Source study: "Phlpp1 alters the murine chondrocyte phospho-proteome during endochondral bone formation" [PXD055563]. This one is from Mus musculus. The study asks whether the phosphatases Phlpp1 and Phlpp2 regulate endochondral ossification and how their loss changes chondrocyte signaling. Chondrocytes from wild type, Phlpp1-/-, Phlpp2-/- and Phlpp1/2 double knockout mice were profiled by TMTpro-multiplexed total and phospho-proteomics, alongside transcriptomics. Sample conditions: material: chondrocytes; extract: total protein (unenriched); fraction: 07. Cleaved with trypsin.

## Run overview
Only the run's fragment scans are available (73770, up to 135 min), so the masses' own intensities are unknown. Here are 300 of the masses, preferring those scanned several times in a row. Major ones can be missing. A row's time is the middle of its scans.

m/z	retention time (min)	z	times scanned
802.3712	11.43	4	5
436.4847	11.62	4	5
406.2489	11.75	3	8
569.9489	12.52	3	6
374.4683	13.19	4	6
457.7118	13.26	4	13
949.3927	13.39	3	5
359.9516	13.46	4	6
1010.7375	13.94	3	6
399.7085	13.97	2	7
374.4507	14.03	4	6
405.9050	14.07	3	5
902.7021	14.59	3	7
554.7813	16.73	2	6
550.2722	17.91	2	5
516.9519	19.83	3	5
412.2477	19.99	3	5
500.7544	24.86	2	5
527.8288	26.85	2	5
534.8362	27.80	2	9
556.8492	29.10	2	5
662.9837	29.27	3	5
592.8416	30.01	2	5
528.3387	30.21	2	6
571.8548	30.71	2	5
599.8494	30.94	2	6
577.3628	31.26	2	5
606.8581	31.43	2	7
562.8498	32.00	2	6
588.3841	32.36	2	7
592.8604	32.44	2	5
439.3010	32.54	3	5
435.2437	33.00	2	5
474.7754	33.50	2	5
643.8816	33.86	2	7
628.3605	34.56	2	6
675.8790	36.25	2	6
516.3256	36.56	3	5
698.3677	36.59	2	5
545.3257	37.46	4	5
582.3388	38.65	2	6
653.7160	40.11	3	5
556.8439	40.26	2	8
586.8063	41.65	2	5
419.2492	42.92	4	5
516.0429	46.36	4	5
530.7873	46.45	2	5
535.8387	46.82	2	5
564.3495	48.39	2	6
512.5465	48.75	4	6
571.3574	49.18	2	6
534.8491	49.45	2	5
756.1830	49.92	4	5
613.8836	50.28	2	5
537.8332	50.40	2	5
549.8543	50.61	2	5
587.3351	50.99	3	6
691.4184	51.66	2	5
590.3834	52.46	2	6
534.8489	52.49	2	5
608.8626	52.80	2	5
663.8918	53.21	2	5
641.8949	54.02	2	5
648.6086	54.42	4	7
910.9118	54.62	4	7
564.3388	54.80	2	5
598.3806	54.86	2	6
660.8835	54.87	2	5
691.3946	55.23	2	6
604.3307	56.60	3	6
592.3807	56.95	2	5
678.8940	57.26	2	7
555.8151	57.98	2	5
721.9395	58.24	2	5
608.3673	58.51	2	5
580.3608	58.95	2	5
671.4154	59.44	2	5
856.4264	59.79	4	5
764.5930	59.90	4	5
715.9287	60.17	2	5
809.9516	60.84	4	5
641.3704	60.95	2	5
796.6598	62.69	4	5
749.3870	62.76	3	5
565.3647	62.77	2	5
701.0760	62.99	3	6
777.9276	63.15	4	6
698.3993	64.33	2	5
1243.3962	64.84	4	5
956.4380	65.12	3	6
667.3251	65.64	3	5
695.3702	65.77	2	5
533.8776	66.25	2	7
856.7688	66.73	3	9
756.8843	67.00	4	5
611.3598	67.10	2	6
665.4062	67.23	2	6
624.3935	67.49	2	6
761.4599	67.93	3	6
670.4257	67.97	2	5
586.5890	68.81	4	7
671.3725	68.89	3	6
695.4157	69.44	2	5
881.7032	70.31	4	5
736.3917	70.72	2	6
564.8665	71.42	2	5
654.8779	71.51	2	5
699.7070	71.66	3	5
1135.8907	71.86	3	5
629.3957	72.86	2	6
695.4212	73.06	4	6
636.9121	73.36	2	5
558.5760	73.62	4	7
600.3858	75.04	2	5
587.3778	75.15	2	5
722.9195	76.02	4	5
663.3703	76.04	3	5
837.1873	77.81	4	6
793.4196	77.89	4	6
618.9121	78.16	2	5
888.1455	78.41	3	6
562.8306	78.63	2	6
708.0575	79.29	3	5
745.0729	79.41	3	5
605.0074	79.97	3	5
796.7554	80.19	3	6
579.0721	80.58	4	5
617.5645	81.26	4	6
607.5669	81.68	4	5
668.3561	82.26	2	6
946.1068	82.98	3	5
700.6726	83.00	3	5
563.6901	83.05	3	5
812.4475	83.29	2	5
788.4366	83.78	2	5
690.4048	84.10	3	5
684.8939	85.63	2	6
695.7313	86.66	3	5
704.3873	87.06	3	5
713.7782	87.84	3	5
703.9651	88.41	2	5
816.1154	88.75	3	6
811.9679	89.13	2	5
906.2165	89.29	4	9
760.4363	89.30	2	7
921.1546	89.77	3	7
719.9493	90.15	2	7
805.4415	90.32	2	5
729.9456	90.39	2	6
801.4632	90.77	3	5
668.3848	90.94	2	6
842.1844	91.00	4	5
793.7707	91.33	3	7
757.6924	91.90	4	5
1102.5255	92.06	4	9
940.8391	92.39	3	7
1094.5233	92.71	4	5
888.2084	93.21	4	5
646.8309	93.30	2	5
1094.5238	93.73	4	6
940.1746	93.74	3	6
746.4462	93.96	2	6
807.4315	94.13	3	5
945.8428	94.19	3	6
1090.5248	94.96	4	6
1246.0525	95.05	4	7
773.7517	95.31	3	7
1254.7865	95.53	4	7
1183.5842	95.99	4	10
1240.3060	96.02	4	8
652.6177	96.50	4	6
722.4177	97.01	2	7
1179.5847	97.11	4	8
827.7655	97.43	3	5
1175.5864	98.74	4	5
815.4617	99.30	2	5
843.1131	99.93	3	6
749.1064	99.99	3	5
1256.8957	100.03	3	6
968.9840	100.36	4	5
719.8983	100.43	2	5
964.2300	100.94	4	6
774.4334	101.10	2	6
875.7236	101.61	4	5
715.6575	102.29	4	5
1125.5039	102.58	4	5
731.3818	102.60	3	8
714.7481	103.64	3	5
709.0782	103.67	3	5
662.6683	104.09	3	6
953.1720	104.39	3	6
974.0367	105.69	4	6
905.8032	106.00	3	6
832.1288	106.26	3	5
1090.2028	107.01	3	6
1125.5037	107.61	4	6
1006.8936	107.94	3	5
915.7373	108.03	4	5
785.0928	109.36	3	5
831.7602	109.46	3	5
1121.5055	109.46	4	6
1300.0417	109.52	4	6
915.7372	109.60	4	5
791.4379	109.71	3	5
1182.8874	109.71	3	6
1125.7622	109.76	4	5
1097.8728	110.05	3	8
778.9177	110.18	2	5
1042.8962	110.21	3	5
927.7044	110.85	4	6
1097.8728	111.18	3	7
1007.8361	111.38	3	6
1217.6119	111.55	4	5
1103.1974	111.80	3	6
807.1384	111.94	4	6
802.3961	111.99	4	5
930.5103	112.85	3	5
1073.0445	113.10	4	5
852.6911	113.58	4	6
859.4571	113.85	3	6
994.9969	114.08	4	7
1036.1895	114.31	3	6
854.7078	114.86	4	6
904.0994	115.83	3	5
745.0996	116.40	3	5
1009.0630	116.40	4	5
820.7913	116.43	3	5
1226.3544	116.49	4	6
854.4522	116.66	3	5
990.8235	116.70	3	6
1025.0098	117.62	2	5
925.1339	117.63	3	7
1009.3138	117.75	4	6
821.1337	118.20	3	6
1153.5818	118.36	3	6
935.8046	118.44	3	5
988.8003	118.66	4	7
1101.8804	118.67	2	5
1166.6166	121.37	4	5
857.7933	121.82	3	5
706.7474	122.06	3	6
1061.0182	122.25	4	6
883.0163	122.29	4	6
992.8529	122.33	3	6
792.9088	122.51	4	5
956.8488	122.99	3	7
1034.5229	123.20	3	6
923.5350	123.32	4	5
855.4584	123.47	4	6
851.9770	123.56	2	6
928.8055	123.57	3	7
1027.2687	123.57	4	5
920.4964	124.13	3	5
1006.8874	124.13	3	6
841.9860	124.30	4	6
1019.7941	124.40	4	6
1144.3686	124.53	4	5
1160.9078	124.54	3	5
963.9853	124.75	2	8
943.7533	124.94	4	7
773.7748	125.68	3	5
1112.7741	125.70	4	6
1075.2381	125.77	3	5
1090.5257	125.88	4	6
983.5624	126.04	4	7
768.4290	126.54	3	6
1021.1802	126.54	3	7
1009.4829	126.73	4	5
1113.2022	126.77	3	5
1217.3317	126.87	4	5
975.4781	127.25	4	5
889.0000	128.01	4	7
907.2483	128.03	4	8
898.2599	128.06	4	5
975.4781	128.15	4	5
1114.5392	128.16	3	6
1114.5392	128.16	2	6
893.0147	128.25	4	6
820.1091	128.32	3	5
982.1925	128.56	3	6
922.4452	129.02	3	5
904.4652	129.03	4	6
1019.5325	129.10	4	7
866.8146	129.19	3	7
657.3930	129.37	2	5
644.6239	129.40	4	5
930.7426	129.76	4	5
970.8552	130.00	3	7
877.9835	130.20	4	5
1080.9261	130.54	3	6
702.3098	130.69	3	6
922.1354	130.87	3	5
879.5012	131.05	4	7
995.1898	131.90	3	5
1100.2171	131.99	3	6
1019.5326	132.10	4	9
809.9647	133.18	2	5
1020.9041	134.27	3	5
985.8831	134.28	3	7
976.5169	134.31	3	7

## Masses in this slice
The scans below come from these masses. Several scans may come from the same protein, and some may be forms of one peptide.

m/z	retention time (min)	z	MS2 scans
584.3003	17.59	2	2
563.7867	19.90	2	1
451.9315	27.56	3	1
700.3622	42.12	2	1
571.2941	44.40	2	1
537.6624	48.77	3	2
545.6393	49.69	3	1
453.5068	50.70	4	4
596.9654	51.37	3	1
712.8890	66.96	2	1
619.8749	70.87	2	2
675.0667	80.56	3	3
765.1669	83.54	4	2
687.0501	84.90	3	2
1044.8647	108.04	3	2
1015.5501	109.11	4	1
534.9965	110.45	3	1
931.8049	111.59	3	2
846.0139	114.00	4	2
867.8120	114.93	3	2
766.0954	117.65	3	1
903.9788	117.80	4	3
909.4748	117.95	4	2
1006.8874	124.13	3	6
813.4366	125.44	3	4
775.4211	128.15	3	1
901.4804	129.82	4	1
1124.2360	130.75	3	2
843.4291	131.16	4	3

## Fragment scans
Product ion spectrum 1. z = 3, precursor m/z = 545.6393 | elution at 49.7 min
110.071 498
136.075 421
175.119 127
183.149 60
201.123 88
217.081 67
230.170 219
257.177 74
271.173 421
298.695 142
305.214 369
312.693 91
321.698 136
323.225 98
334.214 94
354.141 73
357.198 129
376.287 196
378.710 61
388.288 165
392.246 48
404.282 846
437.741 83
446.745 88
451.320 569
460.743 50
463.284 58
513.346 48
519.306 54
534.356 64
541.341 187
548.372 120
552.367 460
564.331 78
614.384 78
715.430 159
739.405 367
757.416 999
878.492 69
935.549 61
Ions assigned:
y1: 451.320
y2: 552.367
y3: 715.430
y4: 878.492
b1: 404.282
b2: 541.341
b2^2: 271.173
b3^2: 321.698
b4: 757.416
b5^2: 460.743
y2-H2O: 534.356
b3-H2O^2: 312.693
b4-H2O: 739.405
a1: 376.287
a2: 513.346
int(TD): 217.081
int(HTD): 354.141
H immonium: 110.071
Y immonium: 136.075
intact tag: 305.214
Top hit: (tmtpro)-VHTDYYTK(tmtpro) (high, 99%)

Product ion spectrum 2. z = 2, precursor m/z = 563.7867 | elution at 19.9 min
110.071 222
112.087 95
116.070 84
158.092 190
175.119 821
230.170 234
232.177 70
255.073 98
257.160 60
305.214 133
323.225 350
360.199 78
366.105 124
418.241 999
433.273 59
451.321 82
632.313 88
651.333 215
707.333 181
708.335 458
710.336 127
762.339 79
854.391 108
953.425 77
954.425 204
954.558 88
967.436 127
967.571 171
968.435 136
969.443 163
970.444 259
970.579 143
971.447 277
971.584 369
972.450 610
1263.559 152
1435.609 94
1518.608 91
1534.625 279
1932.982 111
Ions assigned:
y1: 175.119
y4: 418.241
y7: 707.333
y1-NH3: 158.092
y2-NH3: 257.160
R-NH3 immonium: 112.087
intact tag: 305.214
Top hit: (tmtpro)-DSSDSGVR (fairly high, 90%)

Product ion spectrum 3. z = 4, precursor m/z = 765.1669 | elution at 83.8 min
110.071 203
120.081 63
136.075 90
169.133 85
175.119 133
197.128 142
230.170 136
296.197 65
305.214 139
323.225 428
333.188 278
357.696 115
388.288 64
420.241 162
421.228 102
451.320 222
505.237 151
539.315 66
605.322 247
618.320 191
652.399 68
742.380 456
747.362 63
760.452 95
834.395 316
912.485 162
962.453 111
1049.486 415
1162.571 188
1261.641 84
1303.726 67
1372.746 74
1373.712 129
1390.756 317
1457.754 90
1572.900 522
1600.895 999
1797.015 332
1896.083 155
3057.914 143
Ions assigned:
y1: 175.119
y9: 962.453
y10: 1049.486
y11: 1162.571
y14^2: 742.380
H immonium: 110.071
intact tag: 305.214
Top hit: (tmtpro)-VQSLQLHPDLHLAHLSASTDLNEGR with an M+2 precursor (low, 60%)

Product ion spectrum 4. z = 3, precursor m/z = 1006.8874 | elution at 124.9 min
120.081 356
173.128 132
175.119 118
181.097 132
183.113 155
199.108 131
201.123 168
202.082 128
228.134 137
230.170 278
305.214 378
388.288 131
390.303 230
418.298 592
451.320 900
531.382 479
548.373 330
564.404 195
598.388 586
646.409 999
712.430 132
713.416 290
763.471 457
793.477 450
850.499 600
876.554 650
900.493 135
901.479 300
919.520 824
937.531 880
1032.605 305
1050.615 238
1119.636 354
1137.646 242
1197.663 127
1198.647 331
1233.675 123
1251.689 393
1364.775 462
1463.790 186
Ions assigned:
y1: 451.320
y2: 598.388
y3: 713.416
y5: 901.479
y8: 1198.647
b1: 418.298
b2: 531.382
b3: 646.409
b4: 793.477
b5: 850.499
b6: 937.531
b7: 1050.615
b8: 1137.646
b9: 1251.689
b10: 1364.775
b6-H2O: 919.520
b7-H2O: 1032.605
b8-H2O: 1119.636
b9-H2O: 1233.675
a1: 390.303
int(SL-CO): 173.128
int(PT-H2O): 181.097
int(SL-H2O): 183.113
int(PT): 199.108
int(SL): 201.123
int(SN): 202.082
int(NL): 228.134
F immonium: 120.081
intact tag: 305.214
Top hit: (tmtpro)-LLDFGSLSNLQVTQPTVGMN(deam)FK(tmtpro) (fairly high, 85%)

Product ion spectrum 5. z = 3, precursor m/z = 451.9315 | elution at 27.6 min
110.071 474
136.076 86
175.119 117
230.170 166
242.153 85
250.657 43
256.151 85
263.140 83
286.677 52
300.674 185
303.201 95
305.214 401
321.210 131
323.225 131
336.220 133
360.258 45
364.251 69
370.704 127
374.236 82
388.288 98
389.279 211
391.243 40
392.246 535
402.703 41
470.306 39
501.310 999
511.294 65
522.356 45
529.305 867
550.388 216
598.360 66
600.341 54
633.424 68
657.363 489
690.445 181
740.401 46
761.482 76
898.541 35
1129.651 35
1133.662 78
Ions assigned:
y2: 550.388
b1: 392.246
b2: 529.305
b3: 600.341
b3^2: 300.674
b4: 657.363
b5^2: 402.703
y3-CH4SO: 633.424
y4-CH4SO: 690.445
y5-CH4SO: 761.482
y6-CH4SO: 898.541
b2-H2O: 511.294
b2-H2O^2: 256.151
b5-CH4SO: 740.401
a1: 364.251
a2: 501.310
H immonium: 110.071
intact tag: 305.214
Top hit: (tmtpro)-SHAGM(ox)VK(tmtpro) (high, 99%)

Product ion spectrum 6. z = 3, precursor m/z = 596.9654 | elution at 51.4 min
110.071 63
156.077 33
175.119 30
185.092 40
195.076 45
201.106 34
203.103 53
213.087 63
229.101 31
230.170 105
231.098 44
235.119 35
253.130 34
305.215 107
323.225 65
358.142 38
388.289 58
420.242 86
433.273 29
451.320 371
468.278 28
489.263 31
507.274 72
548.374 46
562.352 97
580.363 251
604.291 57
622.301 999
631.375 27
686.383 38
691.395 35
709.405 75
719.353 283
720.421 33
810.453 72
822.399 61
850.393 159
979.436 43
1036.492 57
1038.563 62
Ions assigned:
y1: 451.320
y2: 580.363
y3: 709.405
y4: 810.453
b1: 420.242
b2: 507.274
b3: 622.301
b4: 719.353
b5: 850.393
b6: 979.436
y2-H2O: 562.352
y3-H2O: 691.395
b2-H2O: 489.263
b3-H2O: 604.291
a5: 822.399
int(DP-CO): 185.092
int(PM-CO): 201.106
int(ET-CO): 203.103
int(DP): 213.087
int(PM): 229.101
int(ET): 231.098
int(PME): 358.142
intact tag: 305.215
Top hit: (tmtpro)-DSDPMETEEK(tmtpro) (high, 99%)

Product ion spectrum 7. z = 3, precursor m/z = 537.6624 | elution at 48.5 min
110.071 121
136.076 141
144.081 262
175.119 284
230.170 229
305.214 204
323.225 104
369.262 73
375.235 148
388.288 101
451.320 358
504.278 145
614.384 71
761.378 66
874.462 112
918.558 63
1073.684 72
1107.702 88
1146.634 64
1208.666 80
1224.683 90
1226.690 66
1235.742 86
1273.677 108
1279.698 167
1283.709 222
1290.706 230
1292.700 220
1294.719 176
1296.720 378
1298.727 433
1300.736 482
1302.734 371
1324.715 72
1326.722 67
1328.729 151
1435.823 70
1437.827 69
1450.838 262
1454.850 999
Ions assigned:
y1: 175.119
y3: 375.235
y4: 504.278
y6: 761.378
y7: 874.462
b1^2: 369.262
b4: 1107.702
intact tag: 305.214
Top hit: (tmtpro)-K(tmtpro)IQEESLR (fairly high, 90%)

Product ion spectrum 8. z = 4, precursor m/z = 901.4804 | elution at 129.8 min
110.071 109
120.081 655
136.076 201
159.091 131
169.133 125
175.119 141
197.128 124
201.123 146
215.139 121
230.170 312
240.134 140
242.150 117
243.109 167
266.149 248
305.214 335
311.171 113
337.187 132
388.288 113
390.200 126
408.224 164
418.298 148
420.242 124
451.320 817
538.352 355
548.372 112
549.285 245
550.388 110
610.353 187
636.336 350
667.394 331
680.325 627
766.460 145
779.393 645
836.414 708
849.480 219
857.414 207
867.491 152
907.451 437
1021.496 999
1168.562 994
Ions assigned:
y1: 451.320
y2: 538.352
y3: 667.394
y4: 766.460
b1: 420.242
b2: 549.285
b3: 680.325
b4: 779.393
b5: 836.414
b6: 907.451
b7: 1021.496
b8: 1168.562
int(LT-H2O): 197.128
int(LS): 201.123
int(LT): 215.139
int(PAA): 240.134
int(LQ): 242.150
int(GAN): 243.109
int(PPA): 266.149
int(PAAA): 311.171
int(PPAA): 337.187
int(PPAAA): 408.224
F immonium: 120.081
intact tag: 305.214
Top hit: (tmtpro)-DEMVGANFFLTLSTPPAAALDLQEVESK(tmtpro) with an M+1 precursor (fairly high, 90%)

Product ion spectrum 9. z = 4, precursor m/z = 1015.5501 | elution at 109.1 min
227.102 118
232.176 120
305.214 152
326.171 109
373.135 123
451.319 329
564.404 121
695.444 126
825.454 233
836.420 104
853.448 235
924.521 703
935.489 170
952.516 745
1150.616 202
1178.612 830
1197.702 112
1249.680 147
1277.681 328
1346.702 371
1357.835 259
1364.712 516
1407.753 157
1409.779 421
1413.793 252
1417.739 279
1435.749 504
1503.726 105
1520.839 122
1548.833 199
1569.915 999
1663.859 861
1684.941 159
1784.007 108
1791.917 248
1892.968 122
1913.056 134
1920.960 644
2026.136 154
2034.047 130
Ions assigned:
y1: 451.319
y2: 564.404
y3: 695.444
y6: 1357.835
y8: 1569.915
y9: 1684.941
y10: 1784.007
y11: 1913.056
y12: 2026.136
b4: 853.448
b5: 952.516
b7: 1178.612
b8: 1277.681
b9: 1364.712
b10: 1435.749
b11: 1548.833
b12: 1663.859
b13: 1791.917
b14: 1920.960
b15: 2034.047
b4-NH3: 836.420
b5-NH3: 935.489
b9-H2O: 1346.702
b10-H2O: 1417.739
a4: 825.454
a5: 924.521
a7: 1150.616
a8: 1249.680
a10: 1407.753
a11: 1520.839
a14: 1892.968
int(PE): 227.102
int(VPE): 326.171
int(DQE): 373.135
intact tag: 305.214
Top hit: (tmtpro)-RDNYVPEVSALDQEIIEVDPDTK(tmtpro)EMLK(tmtpro) (high, 99%)

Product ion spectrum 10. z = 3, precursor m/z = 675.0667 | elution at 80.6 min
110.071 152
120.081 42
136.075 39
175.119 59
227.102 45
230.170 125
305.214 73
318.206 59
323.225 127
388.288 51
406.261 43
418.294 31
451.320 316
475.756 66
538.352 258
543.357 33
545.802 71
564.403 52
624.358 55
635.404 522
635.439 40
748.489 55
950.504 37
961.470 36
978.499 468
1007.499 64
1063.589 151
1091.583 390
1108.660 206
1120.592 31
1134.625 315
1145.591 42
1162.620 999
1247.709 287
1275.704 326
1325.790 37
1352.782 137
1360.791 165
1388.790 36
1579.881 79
Ions assigned:
y1: 451.320
y2: 538.352
y3: 635.404
y3^2: 318.206
y4: 748.489
b5: 978.499
b6: 1091.583
b7: 1162.620
b8: 1275.704
b9: 1388.790
b2-NH3: 543.357
b5-NH3: 961.470
b7-NH3: 1145.591
a5: 950.504
a6: 1063.589
a7: 1134.625
a8: 1247.709
a9: 1360.791
intact tag: 305.214
Top hit: (tmtpro)-RVC(cam)EEIAIIPSK(tmtpro) (high, 99%)

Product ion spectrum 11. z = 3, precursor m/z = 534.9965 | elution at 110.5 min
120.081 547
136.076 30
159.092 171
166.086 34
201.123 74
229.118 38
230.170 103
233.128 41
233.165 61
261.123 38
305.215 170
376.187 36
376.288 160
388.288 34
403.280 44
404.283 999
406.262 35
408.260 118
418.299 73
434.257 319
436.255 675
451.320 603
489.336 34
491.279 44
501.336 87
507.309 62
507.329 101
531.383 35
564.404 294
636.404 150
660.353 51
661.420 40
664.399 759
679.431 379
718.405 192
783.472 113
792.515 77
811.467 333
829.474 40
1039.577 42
Ions assigned:
y1: 451.320
y2: 564.404
y3: 679.431
y4: 792.515
b1: 404.283
b2: 501.336
b3: 664.399
b4: 811.467
b6: 1039.577
y3-H2O: 661.420
a1: 376.288
a3: 636.404
a4: 783.472
int(ID-CO): 201.123
int(ID): 229.118
int(PY-CO): 233.128
int(PY): 261.123
int(FID): 376.187
F immonium: 120.081
Y immonium: 136.076
intact tag: 305.215
Top hit: (tmtpro)-VPYFIDLK(tmtpro) (high, 99%)

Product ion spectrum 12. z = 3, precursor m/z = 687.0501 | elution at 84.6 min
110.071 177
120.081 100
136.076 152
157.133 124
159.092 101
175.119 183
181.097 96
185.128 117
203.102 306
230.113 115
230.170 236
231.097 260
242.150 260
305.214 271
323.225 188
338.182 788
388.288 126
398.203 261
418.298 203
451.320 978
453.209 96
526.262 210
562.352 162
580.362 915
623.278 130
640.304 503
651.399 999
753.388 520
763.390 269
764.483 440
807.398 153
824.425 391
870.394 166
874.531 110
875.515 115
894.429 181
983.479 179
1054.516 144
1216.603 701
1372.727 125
Ions assigned:
y1: 451.320
y2: 580.362
y3: 651.399
y4: 764.483
b2: 231.097
b8: 870.394
b9: 983.479
b10: 1054.516
y2-H2O: 562.352
y5-H2O: 874.531
y5-NH3: 875.515
a2: 203.102
int(LA-CO): 157.133
int(LA): 185.128
int(LQ): 242.150
int(PTAQ): 398.203
int(PTAQQ): 526.262
int(PTAQQN): 640.304
intact tag: 305.214
Top hit: TEPTAQQNLALQLAEK(tmtpro) (high, 99%)

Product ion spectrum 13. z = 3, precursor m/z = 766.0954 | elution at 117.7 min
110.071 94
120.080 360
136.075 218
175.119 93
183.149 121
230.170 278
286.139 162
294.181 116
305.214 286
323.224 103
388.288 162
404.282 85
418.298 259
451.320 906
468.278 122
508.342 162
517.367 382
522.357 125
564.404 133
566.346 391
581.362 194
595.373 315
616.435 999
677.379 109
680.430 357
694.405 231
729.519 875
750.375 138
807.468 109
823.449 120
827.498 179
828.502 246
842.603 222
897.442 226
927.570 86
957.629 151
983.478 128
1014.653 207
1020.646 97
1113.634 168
Ions assigned:
y1: 451.320
y2: 566.346
y3: 694.405
y4: 823.449
y5: 983.478
b1: 418.298
b2: 517.367
b3: 616.435
b4: 729.519
b5: 842.603
b6: 957.629
b7: 1014.653
y3-NH3: 677.379
int(IDG): 286.139
intact tag: 305.214
Top hit: (tmtpro)-LVVIIDGLDAC(cam)EQDK(tmtpro) (high, 99%)

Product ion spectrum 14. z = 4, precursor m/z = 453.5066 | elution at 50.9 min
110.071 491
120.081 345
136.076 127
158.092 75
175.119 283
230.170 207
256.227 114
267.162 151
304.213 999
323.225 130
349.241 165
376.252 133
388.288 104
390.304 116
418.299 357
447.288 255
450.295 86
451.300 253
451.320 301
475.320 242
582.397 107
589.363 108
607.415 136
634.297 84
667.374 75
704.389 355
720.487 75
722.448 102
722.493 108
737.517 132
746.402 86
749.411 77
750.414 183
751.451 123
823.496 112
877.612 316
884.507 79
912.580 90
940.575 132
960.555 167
Ions assigned:
y1: 175.119
y2^2: 304.213
y3: 722.448
y4: 823.496
y5: 960.555
b1: 418.299
b2: 475.320
b3: 589.363
b4: 704.389
y1-NH3: 158.092
a1: 390.304
H immonium: 110.071
F immonium: 120.081
Top hit: (tmtpro)-LGNDFHTN(deam)K(tmtpro)R (high, 99%)

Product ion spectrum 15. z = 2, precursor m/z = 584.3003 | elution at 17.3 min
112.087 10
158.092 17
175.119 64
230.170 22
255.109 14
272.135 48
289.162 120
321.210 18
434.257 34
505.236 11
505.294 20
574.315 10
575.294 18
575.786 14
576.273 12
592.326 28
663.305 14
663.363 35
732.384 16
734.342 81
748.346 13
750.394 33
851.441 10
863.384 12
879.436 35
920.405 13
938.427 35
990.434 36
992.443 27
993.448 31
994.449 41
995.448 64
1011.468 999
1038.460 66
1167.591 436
Ions assigned:
y1: 175.119
y2: 289.162
y4: 505.236
y5: 576.273
y6: 663.305
y7: 734.342
b1: 434.257
b2: 505.294
b3: 592.326
b4: 663.363
b5: 750.394
b6: 879.436
y1-NH3: 158.092
y2-NH3: 272.135
b3-H2O: 574.315
b5-H2O: 732.384
a6: 851.441
precursor-H2O^2: 575.294
precursor-NH3^2: 575.786
precursor: 1167.591
R-NH3 immonium: 112.087
Top hit: (tmtpro)-EASASENR (high, 99%)

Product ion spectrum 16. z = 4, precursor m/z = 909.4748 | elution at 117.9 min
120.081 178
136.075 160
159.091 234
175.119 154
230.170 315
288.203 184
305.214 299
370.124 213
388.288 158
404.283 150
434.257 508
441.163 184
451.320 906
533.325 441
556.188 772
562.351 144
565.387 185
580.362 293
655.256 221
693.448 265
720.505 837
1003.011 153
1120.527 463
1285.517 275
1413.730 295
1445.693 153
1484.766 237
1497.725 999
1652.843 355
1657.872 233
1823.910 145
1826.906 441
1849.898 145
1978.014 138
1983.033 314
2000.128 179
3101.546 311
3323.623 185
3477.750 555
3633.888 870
Ions assigned:
y1: 451.320
y3: 720.505
y11: 1657.872
y14: 1983.033
b1: 434.257
b2: 533.325
b12: 1652.843
b15: 1978.014
Y immonium: 136.075
W immonium: 159.091
intact tag: 305.214
Top hit: (tmtpro)-EVPAESVTVWIDPLDATQEYTEDLRK(tmtpro) with a sodium ion in place of a proton (+21.982 Da); the site is not settled (low, 40%)

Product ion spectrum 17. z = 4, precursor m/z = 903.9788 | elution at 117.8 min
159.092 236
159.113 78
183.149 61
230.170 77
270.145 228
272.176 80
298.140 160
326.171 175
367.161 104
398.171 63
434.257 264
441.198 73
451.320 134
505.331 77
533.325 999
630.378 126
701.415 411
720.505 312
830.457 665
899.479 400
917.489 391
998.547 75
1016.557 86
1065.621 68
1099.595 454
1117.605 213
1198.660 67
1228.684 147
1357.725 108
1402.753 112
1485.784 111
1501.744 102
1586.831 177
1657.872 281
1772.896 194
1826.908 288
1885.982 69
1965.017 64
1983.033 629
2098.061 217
Ions assigned:
y1: 451.320
y3: 720.505
y6: 1065.621
y7: 1228.684
y8: 1357.725
y9: 1485.784
y10: 1586.831
y11: 1657.872
y12: 1772.896
y13: 1885.982
y14: 1983.033
y15: 2098.061
y20^3: 899.479
b1: 434.257
b2: 533.325
b3: 630.378
b4: 701.415
b5: 830.457
b6: 917.489
b7: 1016.557
b8: 1117.605
b10: 1402.753
y14-H2O: 1965.017
b7-H2O: 998.547
b8-H2O: 1099.595
b9-H2O: 1198.660
a2: 505.331
int(PAE): 298.140
int(IDP): 326.171
int(DPLD): 441.198
W immonium: 159.092
Top hit: (tmtpro)-EVPAESVTVWIDPLDATQEYTEDLRK(tmtpro) (high, 99%)

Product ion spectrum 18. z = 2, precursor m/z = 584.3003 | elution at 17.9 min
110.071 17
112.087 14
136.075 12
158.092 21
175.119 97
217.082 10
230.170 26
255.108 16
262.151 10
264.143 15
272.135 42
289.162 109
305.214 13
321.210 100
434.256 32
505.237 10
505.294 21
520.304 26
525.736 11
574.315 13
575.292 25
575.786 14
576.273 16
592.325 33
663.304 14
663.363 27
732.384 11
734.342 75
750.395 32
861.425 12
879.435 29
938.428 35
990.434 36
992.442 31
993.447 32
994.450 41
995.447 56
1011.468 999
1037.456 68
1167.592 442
Same precursor as scan 15. Recurring here: that scan's b5, b6, y1, y2, y4, y5, y6 and y7.
Ions assigned:
y1: 175.119
y2: 289.162
y4: 505.237
y5: 576.273
y6: 663.304
y7: 734.342
b1: 434.256
b2: 505.294
b3: 592.325
b4: 663.363
b5: 750.395
b6: 879.435
y1-NH3: 158.092
y2-NH3: 272.135
b3-H2O: 574.315
b5-H2O: 732.384
b6-H2O: 861.425
precursor-H2O^2: 575.292
precursor-NH3^2: 575.786
precursor: 1167.592
R-NH3 immonium: 112.087
intact tag: 305.214
Top hit: (tmtpro)-EASASENR (high, 99%)

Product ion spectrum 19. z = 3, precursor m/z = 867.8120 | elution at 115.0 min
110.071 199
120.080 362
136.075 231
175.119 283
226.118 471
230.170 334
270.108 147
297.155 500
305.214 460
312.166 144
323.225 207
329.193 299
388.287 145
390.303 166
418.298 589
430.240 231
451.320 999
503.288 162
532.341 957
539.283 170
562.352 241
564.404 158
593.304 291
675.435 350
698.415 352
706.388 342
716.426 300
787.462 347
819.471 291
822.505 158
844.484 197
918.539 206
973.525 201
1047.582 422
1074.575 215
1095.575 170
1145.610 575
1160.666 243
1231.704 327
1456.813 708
Ions assigned:
y1: 175.119
y3: 329.193
y4: 430.240
y5: 593.304
y5^2: 297.155
y6: 706.388
y7: 819.471
y8: 918.539
y9: 1047.582
y10: 1160.666
y11: 1231.704
y13: 1456.813
b1: 418.298
b2: 532.341
b4: 716.426
b5: 787.462
b6: 844.484
b7: 973.525
b8: 1074.575
b9: 1145.610
y3-NH3: 312.166
b4-H2O: 698.415
a1: 390.303
int(PQ): 226.118
int(PQAIE): 539.283
Y immonium: 136.075
intact tag: 305.214
Top hit: (tmtpro)-INPSAGETAPQAIEVLLYTPGR (high, 99%)

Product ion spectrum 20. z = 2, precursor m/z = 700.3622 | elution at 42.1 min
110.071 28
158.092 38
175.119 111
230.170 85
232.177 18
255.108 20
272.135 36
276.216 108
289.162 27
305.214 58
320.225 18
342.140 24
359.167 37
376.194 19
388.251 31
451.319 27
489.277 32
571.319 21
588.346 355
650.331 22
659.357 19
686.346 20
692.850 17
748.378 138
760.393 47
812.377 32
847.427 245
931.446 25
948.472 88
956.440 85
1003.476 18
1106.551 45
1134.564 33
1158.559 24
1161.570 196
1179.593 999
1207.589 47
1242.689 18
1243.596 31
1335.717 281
Ions assigned:
y1: 175.119
y2: 289.162
y3: 376.194
y4: 489.277
y5: 588.346
y7: 760.393
y8: 847.427
y9: 948.472
b5: 812.377
y1-NH3: 158.092
y2-NH3: 272.135
y3-NH3: 359.167
y5-NH3: 571.319
y6-NH3: 686.346
y9-NH3: 931.446
b5-CH4SO: 748.378
b9-H2O: 1207.589
intact tag: 305.214
Top hit: (tmtpro)-M(ox)TSGDVLSNR (high, 99%)

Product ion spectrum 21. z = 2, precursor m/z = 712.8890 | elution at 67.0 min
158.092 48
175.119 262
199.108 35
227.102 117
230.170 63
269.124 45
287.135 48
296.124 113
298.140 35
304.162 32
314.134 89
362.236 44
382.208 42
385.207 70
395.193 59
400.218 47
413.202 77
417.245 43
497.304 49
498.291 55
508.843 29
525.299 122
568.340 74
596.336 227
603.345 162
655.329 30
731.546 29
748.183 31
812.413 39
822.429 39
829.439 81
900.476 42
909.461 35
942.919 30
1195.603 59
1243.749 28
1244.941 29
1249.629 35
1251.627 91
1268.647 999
Ions assigned:
y1: 175.119
y2: 304.162
y3: 417.245
y5: 603.345
y7: 829.439
y8: 900.476
b1: 362.236
b2: 525.299
b3: 596.336
b5: 822.429
b6: 909.461
y1-NH3: 158.092
y2-NH3: 287.135
y3-NH3: 400.218
y7-NH3: 812.413
a2: 497.304
a3: 568.340
int(PES-H2O): 296.124
int(APE): 298.140
int(PES): 314.134
int(PESV): 413.202
int(PESVLE): 655.329
Top hit: (tmtpro)-GYAPESVLER (high, 99%)

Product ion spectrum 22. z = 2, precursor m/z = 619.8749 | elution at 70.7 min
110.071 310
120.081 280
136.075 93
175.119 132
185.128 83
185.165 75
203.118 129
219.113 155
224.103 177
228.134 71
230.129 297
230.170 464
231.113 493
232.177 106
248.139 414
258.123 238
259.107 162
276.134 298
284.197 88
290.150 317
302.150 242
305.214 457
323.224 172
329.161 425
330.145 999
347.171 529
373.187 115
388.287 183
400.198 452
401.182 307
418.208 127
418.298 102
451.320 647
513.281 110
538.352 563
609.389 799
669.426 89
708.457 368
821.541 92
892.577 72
Ions assigned:
y1: 451.320
y2: 538.352
y3: 609.389
y4: 708.457
y5: 821.541
y6: 892.577
b2: 276.134
b3: 347.171
b4: 418.208
b2-H2O: 258.123
b2-NH3: 259.107
b3-H2O: 329.161
b3-NH3: 330.145
b4-H2O: 400.198
b4-NH3: 401.182
b5-H2O: 513.281
a2: 248.139
int(AL): 185.128
int(FA): 219.113
int(ALV): 284.197
int(FAA): 290.150
F immonium: 120.081
intact tag: 305.214
Top hit: QFAALVASK(tmtpro) (high, 99%)

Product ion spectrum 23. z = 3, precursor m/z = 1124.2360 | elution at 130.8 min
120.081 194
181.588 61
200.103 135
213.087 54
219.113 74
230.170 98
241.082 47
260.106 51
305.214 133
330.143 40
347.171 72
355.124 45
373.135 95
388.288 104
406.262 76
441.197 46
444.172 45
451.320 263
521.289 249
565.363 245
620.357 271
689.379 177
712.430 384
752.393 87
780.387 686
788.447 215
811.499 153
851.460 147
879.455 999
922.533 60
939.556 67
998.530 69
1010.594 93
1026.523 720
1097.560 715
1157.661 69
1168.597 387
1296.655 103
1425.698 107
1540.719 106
Ions assigned:
y1: 451.320
y2: 565.363
y3: 712.430
y4: 811.499
y5: 939.556
y6: 1010.594
y7: 1157.661
b1: 406.262
b2: 521.289
b3: 620.357
b4: 780.387
b5: 879.455
b6: 1026.523
b7: 1097.560
b8: 1168.597
b9: 1296.655
b10: 1425.698
b11: 1540.719
y5-NH3: 922.533
a4: 752.393
a5: 851.460
a6: 998.530
int(AQ): 200.103
int(FA): 219.113
int(VC(cam)): 260.106
int(QAF): 347.171
int(QED-H2O): 355.124
int(QED): 373.135
int(AQED): 444.172
F immonium: 120.081
intact tag: 305.214
Top hit: (tmtpro)-TDVC(cam)VFAAQEDLETMQAFAQVFNK(tmtpro) (high, 99%)

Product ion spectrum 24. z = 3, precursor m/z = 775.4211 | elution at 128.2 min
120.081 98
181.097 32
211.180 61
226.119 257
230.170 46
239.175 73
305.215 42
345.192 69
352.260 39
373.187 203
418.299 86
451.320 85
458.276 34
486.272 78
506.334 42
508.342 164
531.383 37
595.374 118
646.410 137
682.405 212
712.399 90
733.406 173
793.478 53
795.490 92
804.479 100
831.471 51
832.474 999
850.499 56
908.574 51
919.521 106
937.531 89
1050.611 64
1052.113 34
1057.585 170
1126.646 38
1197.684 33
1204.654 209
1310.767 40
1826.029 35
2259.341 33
Against scan 4, the neutral mass is about 694.40 Da lighter. Shared peaks include scan 4's b1, b2, b3, b4, b5, b6 and b7.
Ions assigned:
b1: 418.299
b2: 531.383
b3: 646.410
b4: 793.478
b5: 850.499
b6: 937.531
b7: 1050.611
b6-H2O: 919.521
F immonium: 120.081
intact tag: 305.215
Top hit: (tmtpro)-LLDFGSLSNLQVTQPTVGM (fairly high, 90%)

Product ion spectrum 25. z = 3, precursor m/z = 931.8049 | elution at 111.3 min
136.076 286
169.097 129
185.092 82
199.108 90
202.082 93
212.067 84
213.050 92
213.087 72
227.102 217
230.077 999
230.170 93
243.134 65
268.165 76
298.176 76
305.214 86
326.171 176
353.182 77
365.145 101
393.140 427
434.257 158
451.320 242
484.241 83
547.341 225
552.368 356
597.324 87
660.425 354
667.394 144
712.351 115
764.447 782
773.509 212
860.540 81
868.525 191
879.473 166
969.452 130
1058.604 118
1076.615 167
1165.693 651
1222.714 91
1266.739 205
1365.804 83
Ions assigned:
y1: 451.320
y2: 552.368
y3: 667.394
y4: 764.447
y5: 879.473
b2: 230.077
b3: 393.140
b2-H2O: 212.067
b2-NH3: 213.050
a2: 202.082
a3: 365.145
int(DP-CO): 185.092
int(PE-CO): 199.108
int(DP): 213.087
int(PE): 227.102
int(EI): 243.134
int(VPE): 326.171
int(PEVSA): 484.241
int(PEVSAL): 597.324
Y immonium: 136.076
intact tag: 305.214
Top hit: DNYVPEVSALDQEIIEVDPDTK(tmtpro) (fairly high, 90%)

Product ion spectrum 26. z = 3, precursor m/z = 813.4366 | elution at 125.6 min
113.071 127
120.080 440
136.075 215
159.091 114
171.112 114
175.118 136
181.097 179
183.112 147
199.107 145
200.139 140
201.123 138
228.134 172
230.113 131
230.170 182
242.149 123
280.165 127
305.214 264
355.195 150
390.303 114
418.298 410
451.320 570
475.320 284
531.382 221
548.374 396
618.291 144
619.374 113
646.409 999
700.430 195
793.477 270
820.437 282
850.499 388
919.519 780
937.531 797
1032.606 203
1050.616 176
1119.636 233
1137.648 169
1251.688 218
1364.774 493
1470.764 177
Against scan 24, the neutral mass is about 114.05 Da heavier. Recurring here: scan 24's b1, b2, b3, b4, b5, b6 and b7.
Ions assigned:
y6: 618.291
b1: 418.298
b2: 531.382
b3: 646.409
b4: 793.477
b5: 850.499
b6: 937.531
b7: 1050.616
b8: 1137.648
b9: 1251.688
b10: 1364.774
b6-H2O: 919.519
b7-H2O: 1032.606
b8-H2O: 1119.636
a1: 390.303
int(PT-CO): 171.112
int(PT-H2O): 181.097
int(SL-H2O): 183.112
int(PT): 199.107
int(NL-CO): 200.139
int(SL): 201.123
int(NL): 228.134
int(TQ): 230.113
int(LQ): 242.149
int(PTVG): 355.195
F immonium: 120.080
intact tag: 305.214
Top hit: (tmtpro)-LLDFGSLSNLQVTQPTVGMN (high, 99%)

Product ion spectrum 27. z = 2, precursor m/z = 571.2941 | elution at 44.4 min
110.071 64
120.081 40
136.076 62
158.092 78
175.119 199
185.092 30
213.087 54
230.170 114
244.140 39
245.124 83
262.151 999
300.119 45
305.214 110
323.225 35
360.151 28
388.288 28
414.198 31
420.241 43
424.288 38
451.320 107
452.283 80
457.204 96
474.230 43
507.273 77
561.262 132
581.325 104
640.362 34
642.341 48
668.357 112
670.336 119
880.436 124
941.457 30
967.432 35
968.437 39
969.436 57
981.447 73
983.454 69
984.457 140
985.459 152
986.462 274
Ions assigned:
y1: 175.119
y2: 262.151
y4: 474.230
y5: 561.262
b1: 452.283
b2: 581.325
b3: 668.357
b5: 880.436
y1-NH3: 158.092
y2-H2O: 244.140
y2-NH3: 245.124
y3-NH3: 360.151
y4-NH3: 457.204
a1: 424.288
a3: 640.362
int(SP): 185.092
int(PD): 213.087
int(SPD): 300.119
F immonium: 120.081
intact tag: 305.214
Top hit: (tmtpro)-FESPDSR (high, 99%)

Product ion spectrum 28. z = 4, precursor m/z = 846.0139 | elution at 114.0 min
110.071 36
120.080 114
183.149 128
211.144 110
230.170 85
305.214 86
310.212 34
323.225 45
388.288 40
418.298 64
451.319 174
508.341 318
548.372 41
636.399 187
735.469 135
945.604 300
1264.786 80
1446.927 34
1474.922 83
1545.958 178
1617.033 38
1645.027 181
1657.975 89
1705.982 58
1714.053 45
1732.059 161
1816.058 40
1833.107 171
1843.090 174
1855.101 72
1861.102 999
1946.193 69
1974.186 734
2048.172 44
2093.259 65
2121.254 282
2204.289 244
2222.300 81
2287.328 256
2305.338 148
Ions assigned:
y1: 451.319
y2: 508.341
y3: 636.399
y4: 735.469
y6: 945.604
b5: 1264.786
b7: 1474.922
b8: 1545.958
b9: 1645.027
b10: 1732.059
b11: 1861.102
b12: 1974.186
b13: 2121.254
b14: 2222.300
b10-H2O: 1714.053
b11-H2O: 1843.090
b14-H2O: 2204.289
b15-H2O: 2305.338
a7: 1446.927
a9: 1617.033
a11: 1833.107
a12: 1946.193
a13: 2093.259
int(PI-CO): 183.149
int(PI): 211.144
int(PIV): 310.212
F immonium: 120.080
intact tag: 305.214
Top hit: (tmtpro)-REIEK(tmtpro)PIAVSELFTTLPIVQGK(tmtpro) (high, 99%)

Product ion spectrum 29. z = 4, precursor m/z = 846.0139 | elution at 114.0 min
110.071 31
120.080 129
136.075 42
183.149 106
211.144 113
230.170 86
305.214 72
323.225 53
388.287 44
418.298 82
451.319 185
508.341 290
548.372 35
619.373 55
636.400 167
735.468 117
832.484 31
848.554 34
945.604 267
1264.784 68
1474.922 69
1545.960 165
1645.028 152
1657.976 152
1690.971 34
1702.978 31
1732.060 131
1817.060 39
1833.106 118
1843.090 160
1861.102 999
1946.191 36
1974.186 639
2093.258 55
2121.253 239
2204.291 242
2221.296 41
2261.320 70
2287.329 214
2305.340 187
The same precursor as scan 28 and at about the same time. Shared peaks include that scan's b11, b12, b13, y1, y2, y3, y4 and y6.
Ions assigned:
y1: 451.319
y2: 508.341
y3: 636.400
y4: 735.468
y5: 848.554
y6: 945.604
b4: 832.484
b5: 1264.784
b7: 1474.922
b8: 1545.960
b9: 1645.028
b10: 1732.060
b11: 1861.102
b12: 1974.186
b13: 2121.253
y3-NH3: 619.373
b11-H2O: 1843.090
b14-H2O: 2204.291
b15-H2O: 2305.340
a11: 1833.106
a12: 1946.191
a13: 2093.258
int(PI-CO): 183.149
int(PI): 211.144
F immonium: 120.080
intact tag: 305.214
Top hit: (tmtpro)-REIEK(tmtpro)PIAVSELFTTLPIVQGK(tmtpro) (high, 99%)

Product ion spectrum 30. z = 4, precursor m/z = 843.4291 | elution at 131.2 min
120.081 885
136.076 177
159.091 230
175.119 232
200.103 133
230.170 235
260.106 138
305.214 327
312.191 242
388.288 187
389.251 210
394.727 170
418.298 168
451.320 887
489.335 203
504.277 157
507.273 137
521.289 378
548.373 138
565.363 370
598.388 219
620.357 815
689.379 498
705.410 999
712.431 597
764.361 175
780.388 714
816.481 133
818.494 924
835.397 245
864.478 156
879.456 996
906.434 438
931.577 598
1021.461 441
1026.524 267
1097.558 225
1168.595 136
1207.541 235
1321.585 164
Same neutral mass as scan 23, in a different charge state and at about the same time. Recurring here: scan 23's b4, b5, b6, b7, b8, y1, y2 and y3.
Ions assigned:
y1: 451.320
y2: 565.363
y3: 712.431
b2: 521.289
b3: 620.357
b4: 780.388
b5: 879.456
b6: 1026.524
b7: 1097.558
b8: 1168.595
int(AQ): 200.103
int(VC(cam)): 260.106
F immonium: 120.081
intact tag: 305.214
Top hit: (tmtpro)-TDVC(cam)VFAAQEDLETMQAFAQVFNK(tmtpro) (fairly high, 90%)

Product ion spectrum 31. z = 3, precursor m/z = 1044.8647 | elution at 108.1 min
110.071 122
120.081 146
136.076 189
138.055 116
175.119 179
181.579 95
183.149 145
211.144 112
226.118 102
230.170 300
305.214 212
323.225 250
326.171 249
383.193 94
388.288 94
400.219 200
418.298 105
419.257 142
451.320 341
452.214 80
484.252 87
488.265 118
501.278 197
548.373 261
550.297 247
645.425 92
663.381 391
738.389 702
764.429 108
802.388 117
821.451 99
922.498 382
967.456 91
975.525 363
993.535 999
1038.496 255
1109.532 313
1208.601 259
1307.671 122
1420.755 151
Ions assigned:
y1: 175.119
y4: 501.278
y7: 802.388
b1: 419.257
b2: 550.297
b3: 663.381
b4: 764.429
b5: 821.451
b6: 922.498
b7: 993.535
y4-NH3: 484.252
y7-CH4SO: 738.389
y9-CH4SO: 967.456
y10-CH4SO: 1038.496
y11-CH4SO: 1109.532
y12-CH4SO: 1208.601
y13-CH4SO: 1307.671
y14-CH4SO: 1420.755
b7-H2O: 975.525
int(PLD): 326.171
int(PLDG): 383.193
intact tag: 305.214
Top hit: (tmtpro)-NMITGTAPLDGC(cam)ILVVAANDGPM(ox)PQTR (fairly high, 90%)

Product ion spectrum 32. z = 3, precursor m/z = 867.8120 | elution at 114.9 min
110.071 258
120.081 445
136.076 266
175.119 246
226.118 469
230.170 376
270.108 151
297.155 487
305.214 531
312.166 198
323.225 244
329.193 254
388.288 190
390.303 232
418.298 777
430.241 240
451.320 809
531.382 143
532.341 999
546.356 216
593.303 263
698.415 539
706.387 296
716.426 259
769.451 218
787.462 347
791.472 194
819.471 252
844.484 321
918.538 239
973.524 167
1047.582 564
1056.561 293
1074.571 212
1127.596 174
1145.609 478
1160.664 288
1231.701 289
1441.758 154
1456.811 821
The same precursor as scan 19 and at about the same time. The peaks in common include that scan's y5^2, y6, y7, y8, y9, y10, y11 and y13.
Ions assigned:
y1: 175.119
y3: 329.193
y4: 430.241
y5: 593.303
y5^2: 297.155
y6: 706.387
y7: 819.471
y8: 918.538
y9: 1047.582
y10: 1160.664
y11: 1231.701
y13: 1456.811
b1: 418.298
b2: 532.341
b4: 716.426
b5: 787.462
b6: 844.484
b7: 973.524
b8: 1074.571
b9: 1145.609
b12: 1441.758
y3-NH3: 312.166
b4-H2O: 698.415
b5-H2O: 769.451
b8-H2O: 1056.561
b9-H2O: 1127.596
a1: 390.303
int(PQ): 226.118
Y immonium: 136.076
intact tag: 305.214
Top hit: (tmtpro)-INPSAGETAPQAIEVLLYTPGR (high, 99%)

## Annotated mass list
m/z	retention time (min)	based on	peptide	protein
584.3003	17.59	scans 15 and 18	(tmtpro)-EASASENR	Kti12
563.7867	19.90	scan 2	(tmtpro)-DSSDSGVR	Kidins220
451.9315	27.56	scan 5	(tmtpro)-SHAGM(ox)VK(tmtpro)	Bpnt2
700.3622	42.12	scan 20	(tmtpro)-M(ox)TSGDVLSNR	Bpnt2
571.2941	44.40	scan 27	(tmtpro)-FESPDSR	Kti12
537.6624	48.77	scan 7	(tmtpro)-K(tmtpro)IQEESLR	Eif3c
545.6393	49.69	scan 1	(tmtpro)-VHTDYYTK(tmtpro)	Ctdp1
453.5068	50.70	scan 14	(tmtpro)-LGNDFHTN(deam)K(tmtpro)R	Rps17
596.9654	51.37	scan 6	(tmtpro)-DSDPMETEEK(tmtpro)	Psmd1
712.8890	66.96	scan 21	(tmtpro)-GYAPESVLER	Pus1
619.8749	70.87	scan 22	QFAALVASK(tmtpro)	Psmd1
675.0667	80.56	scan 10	(tmtpro)-RVC(cam)EEIAIIPSK(tmtpro)	Rps17
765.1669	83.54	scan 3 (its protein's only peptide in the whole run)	(tmtpro)-VQSLQLHPDLHLAHLSASTDLNEGR with an M+2 precursor (uncertain)	Dennd3, if the peptide is right (rests on one peptide)
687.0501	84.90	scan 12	TEPTAQQNLALQLAEK(tmtpro)	Eif3c
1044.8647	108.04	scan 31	(tmtpro)-NMITGTAPLDGC(cam)ILVVAANDGPM(ox)PQTR	Tufm
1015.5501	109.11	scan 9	(tmtpro)-RDNYVPEVSALDQEIIEVDPDTK(tmtpro)EMLK(tmtpro)	Rps17
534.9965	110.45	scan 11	(tmtpro)-VPYFIDLK(tmtpro)	Abhd12
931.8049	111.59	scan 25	DNYVPEVSALDQEIIEVDPDTK(tmtpro)	Rps17
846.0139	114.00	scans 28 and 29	(tmtpro)-REIEK(tmtpro)PIAVSELFTTLPIVQGK(tmtpro)	Rpp30
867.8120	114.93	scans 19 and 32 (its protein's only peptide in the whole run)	(tmtpro)-INPSAGETAPQAIEVLLYTPGR	Dennd3 (rests on one peptide)
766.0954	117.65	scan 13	(tmtpro)-LVVIIDGLDAC(cam)EQDK(tmtpro)	Kidins220
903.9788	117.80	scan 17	(tmtpro)-EVPAESVTVWIDPLDATQEYTEDLRK(tmtpro)	Bpnt2
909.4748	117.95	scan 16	(tmtpro)-EVPAESVTVWIDPLDATQEYTEDLRK(tmtpro) with a sodium ion in place of a proton (+21.982 Da); the site is not settled (only a guess)	Bpnt2, if the peptide is right
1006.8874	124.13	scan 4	(tmtpro)-LLDFGSLSNLQVTQPTVGMN(deam)FK(tmtpro)	Rps17
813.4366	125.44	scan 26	(tmtpro)-LLDFGSLSNLQVTQPTVGMN	Rps17
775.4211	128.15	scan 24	(tmtpro)-LLDFGSLSNLQVTQPTVGM	Rps17
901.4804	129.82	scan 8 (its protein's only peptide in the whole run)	(tmtpro)-DEMVGANFFLTLSTPPAAALDLQEVESK(tmtpro) with an M+1 precursor	Snx18 (rests on one peptide)
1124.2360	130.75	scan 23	(tmtpro)-TDVC(cam)VFAAQEDLETMQAFAQVFNK(tmtpro)	Bzw1
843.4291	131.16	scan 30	(tmtpro)-TDVC(cam)VFAAQEDLETMQAFAQVFNK(tmtpro)	Bzw1

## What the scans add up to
- Scans 2 and 13: 2 peptides of Kinase D-interacting substrate of 220 kDa (Kidins220, E9Q9B7). These scans cover residues 769-783 and 1605-1612 of its 1793 residues.
- Scans 4, 9, 10, 14, 24, 25 and 26: 7 peptides of Small ribosomal subunit protein eS17 (Rps17, P63276). These scans cover residues 24-44 and 81-129 of its 135 residues.
- Scans 5, 17 and 20: 3 peptides of Golgi-resident adenosine 3',5'-bisphosphate 3'-phosphatase (Bpnt2, Q80V26). These scans cover residues 104-113, 161-186 and 242-248 of its 356 residues. Scan 16 may belong here too.
- Scans 6 and 22: 2 peptides of 26S proteasome non-ATPase regulatory subunit 1 (Psmd1, Q3TXS7). These scans cover residues 58-66 and 293-302 of its 953 residues.
- Scans 7 and 12: 2 peptides of Eukaryotic translation initiation factor 3 subunit C (Eif3c, Q8R1B4). These scans cover residues 780-787 and 845-860 of its 911 residues.
- Scans 15, 18 and 27: 2 peptides of Protein KTI12 homolog (Kti12, Q9D1R2). These scans cover residues 119-126 and 213-219 of its 351 residues.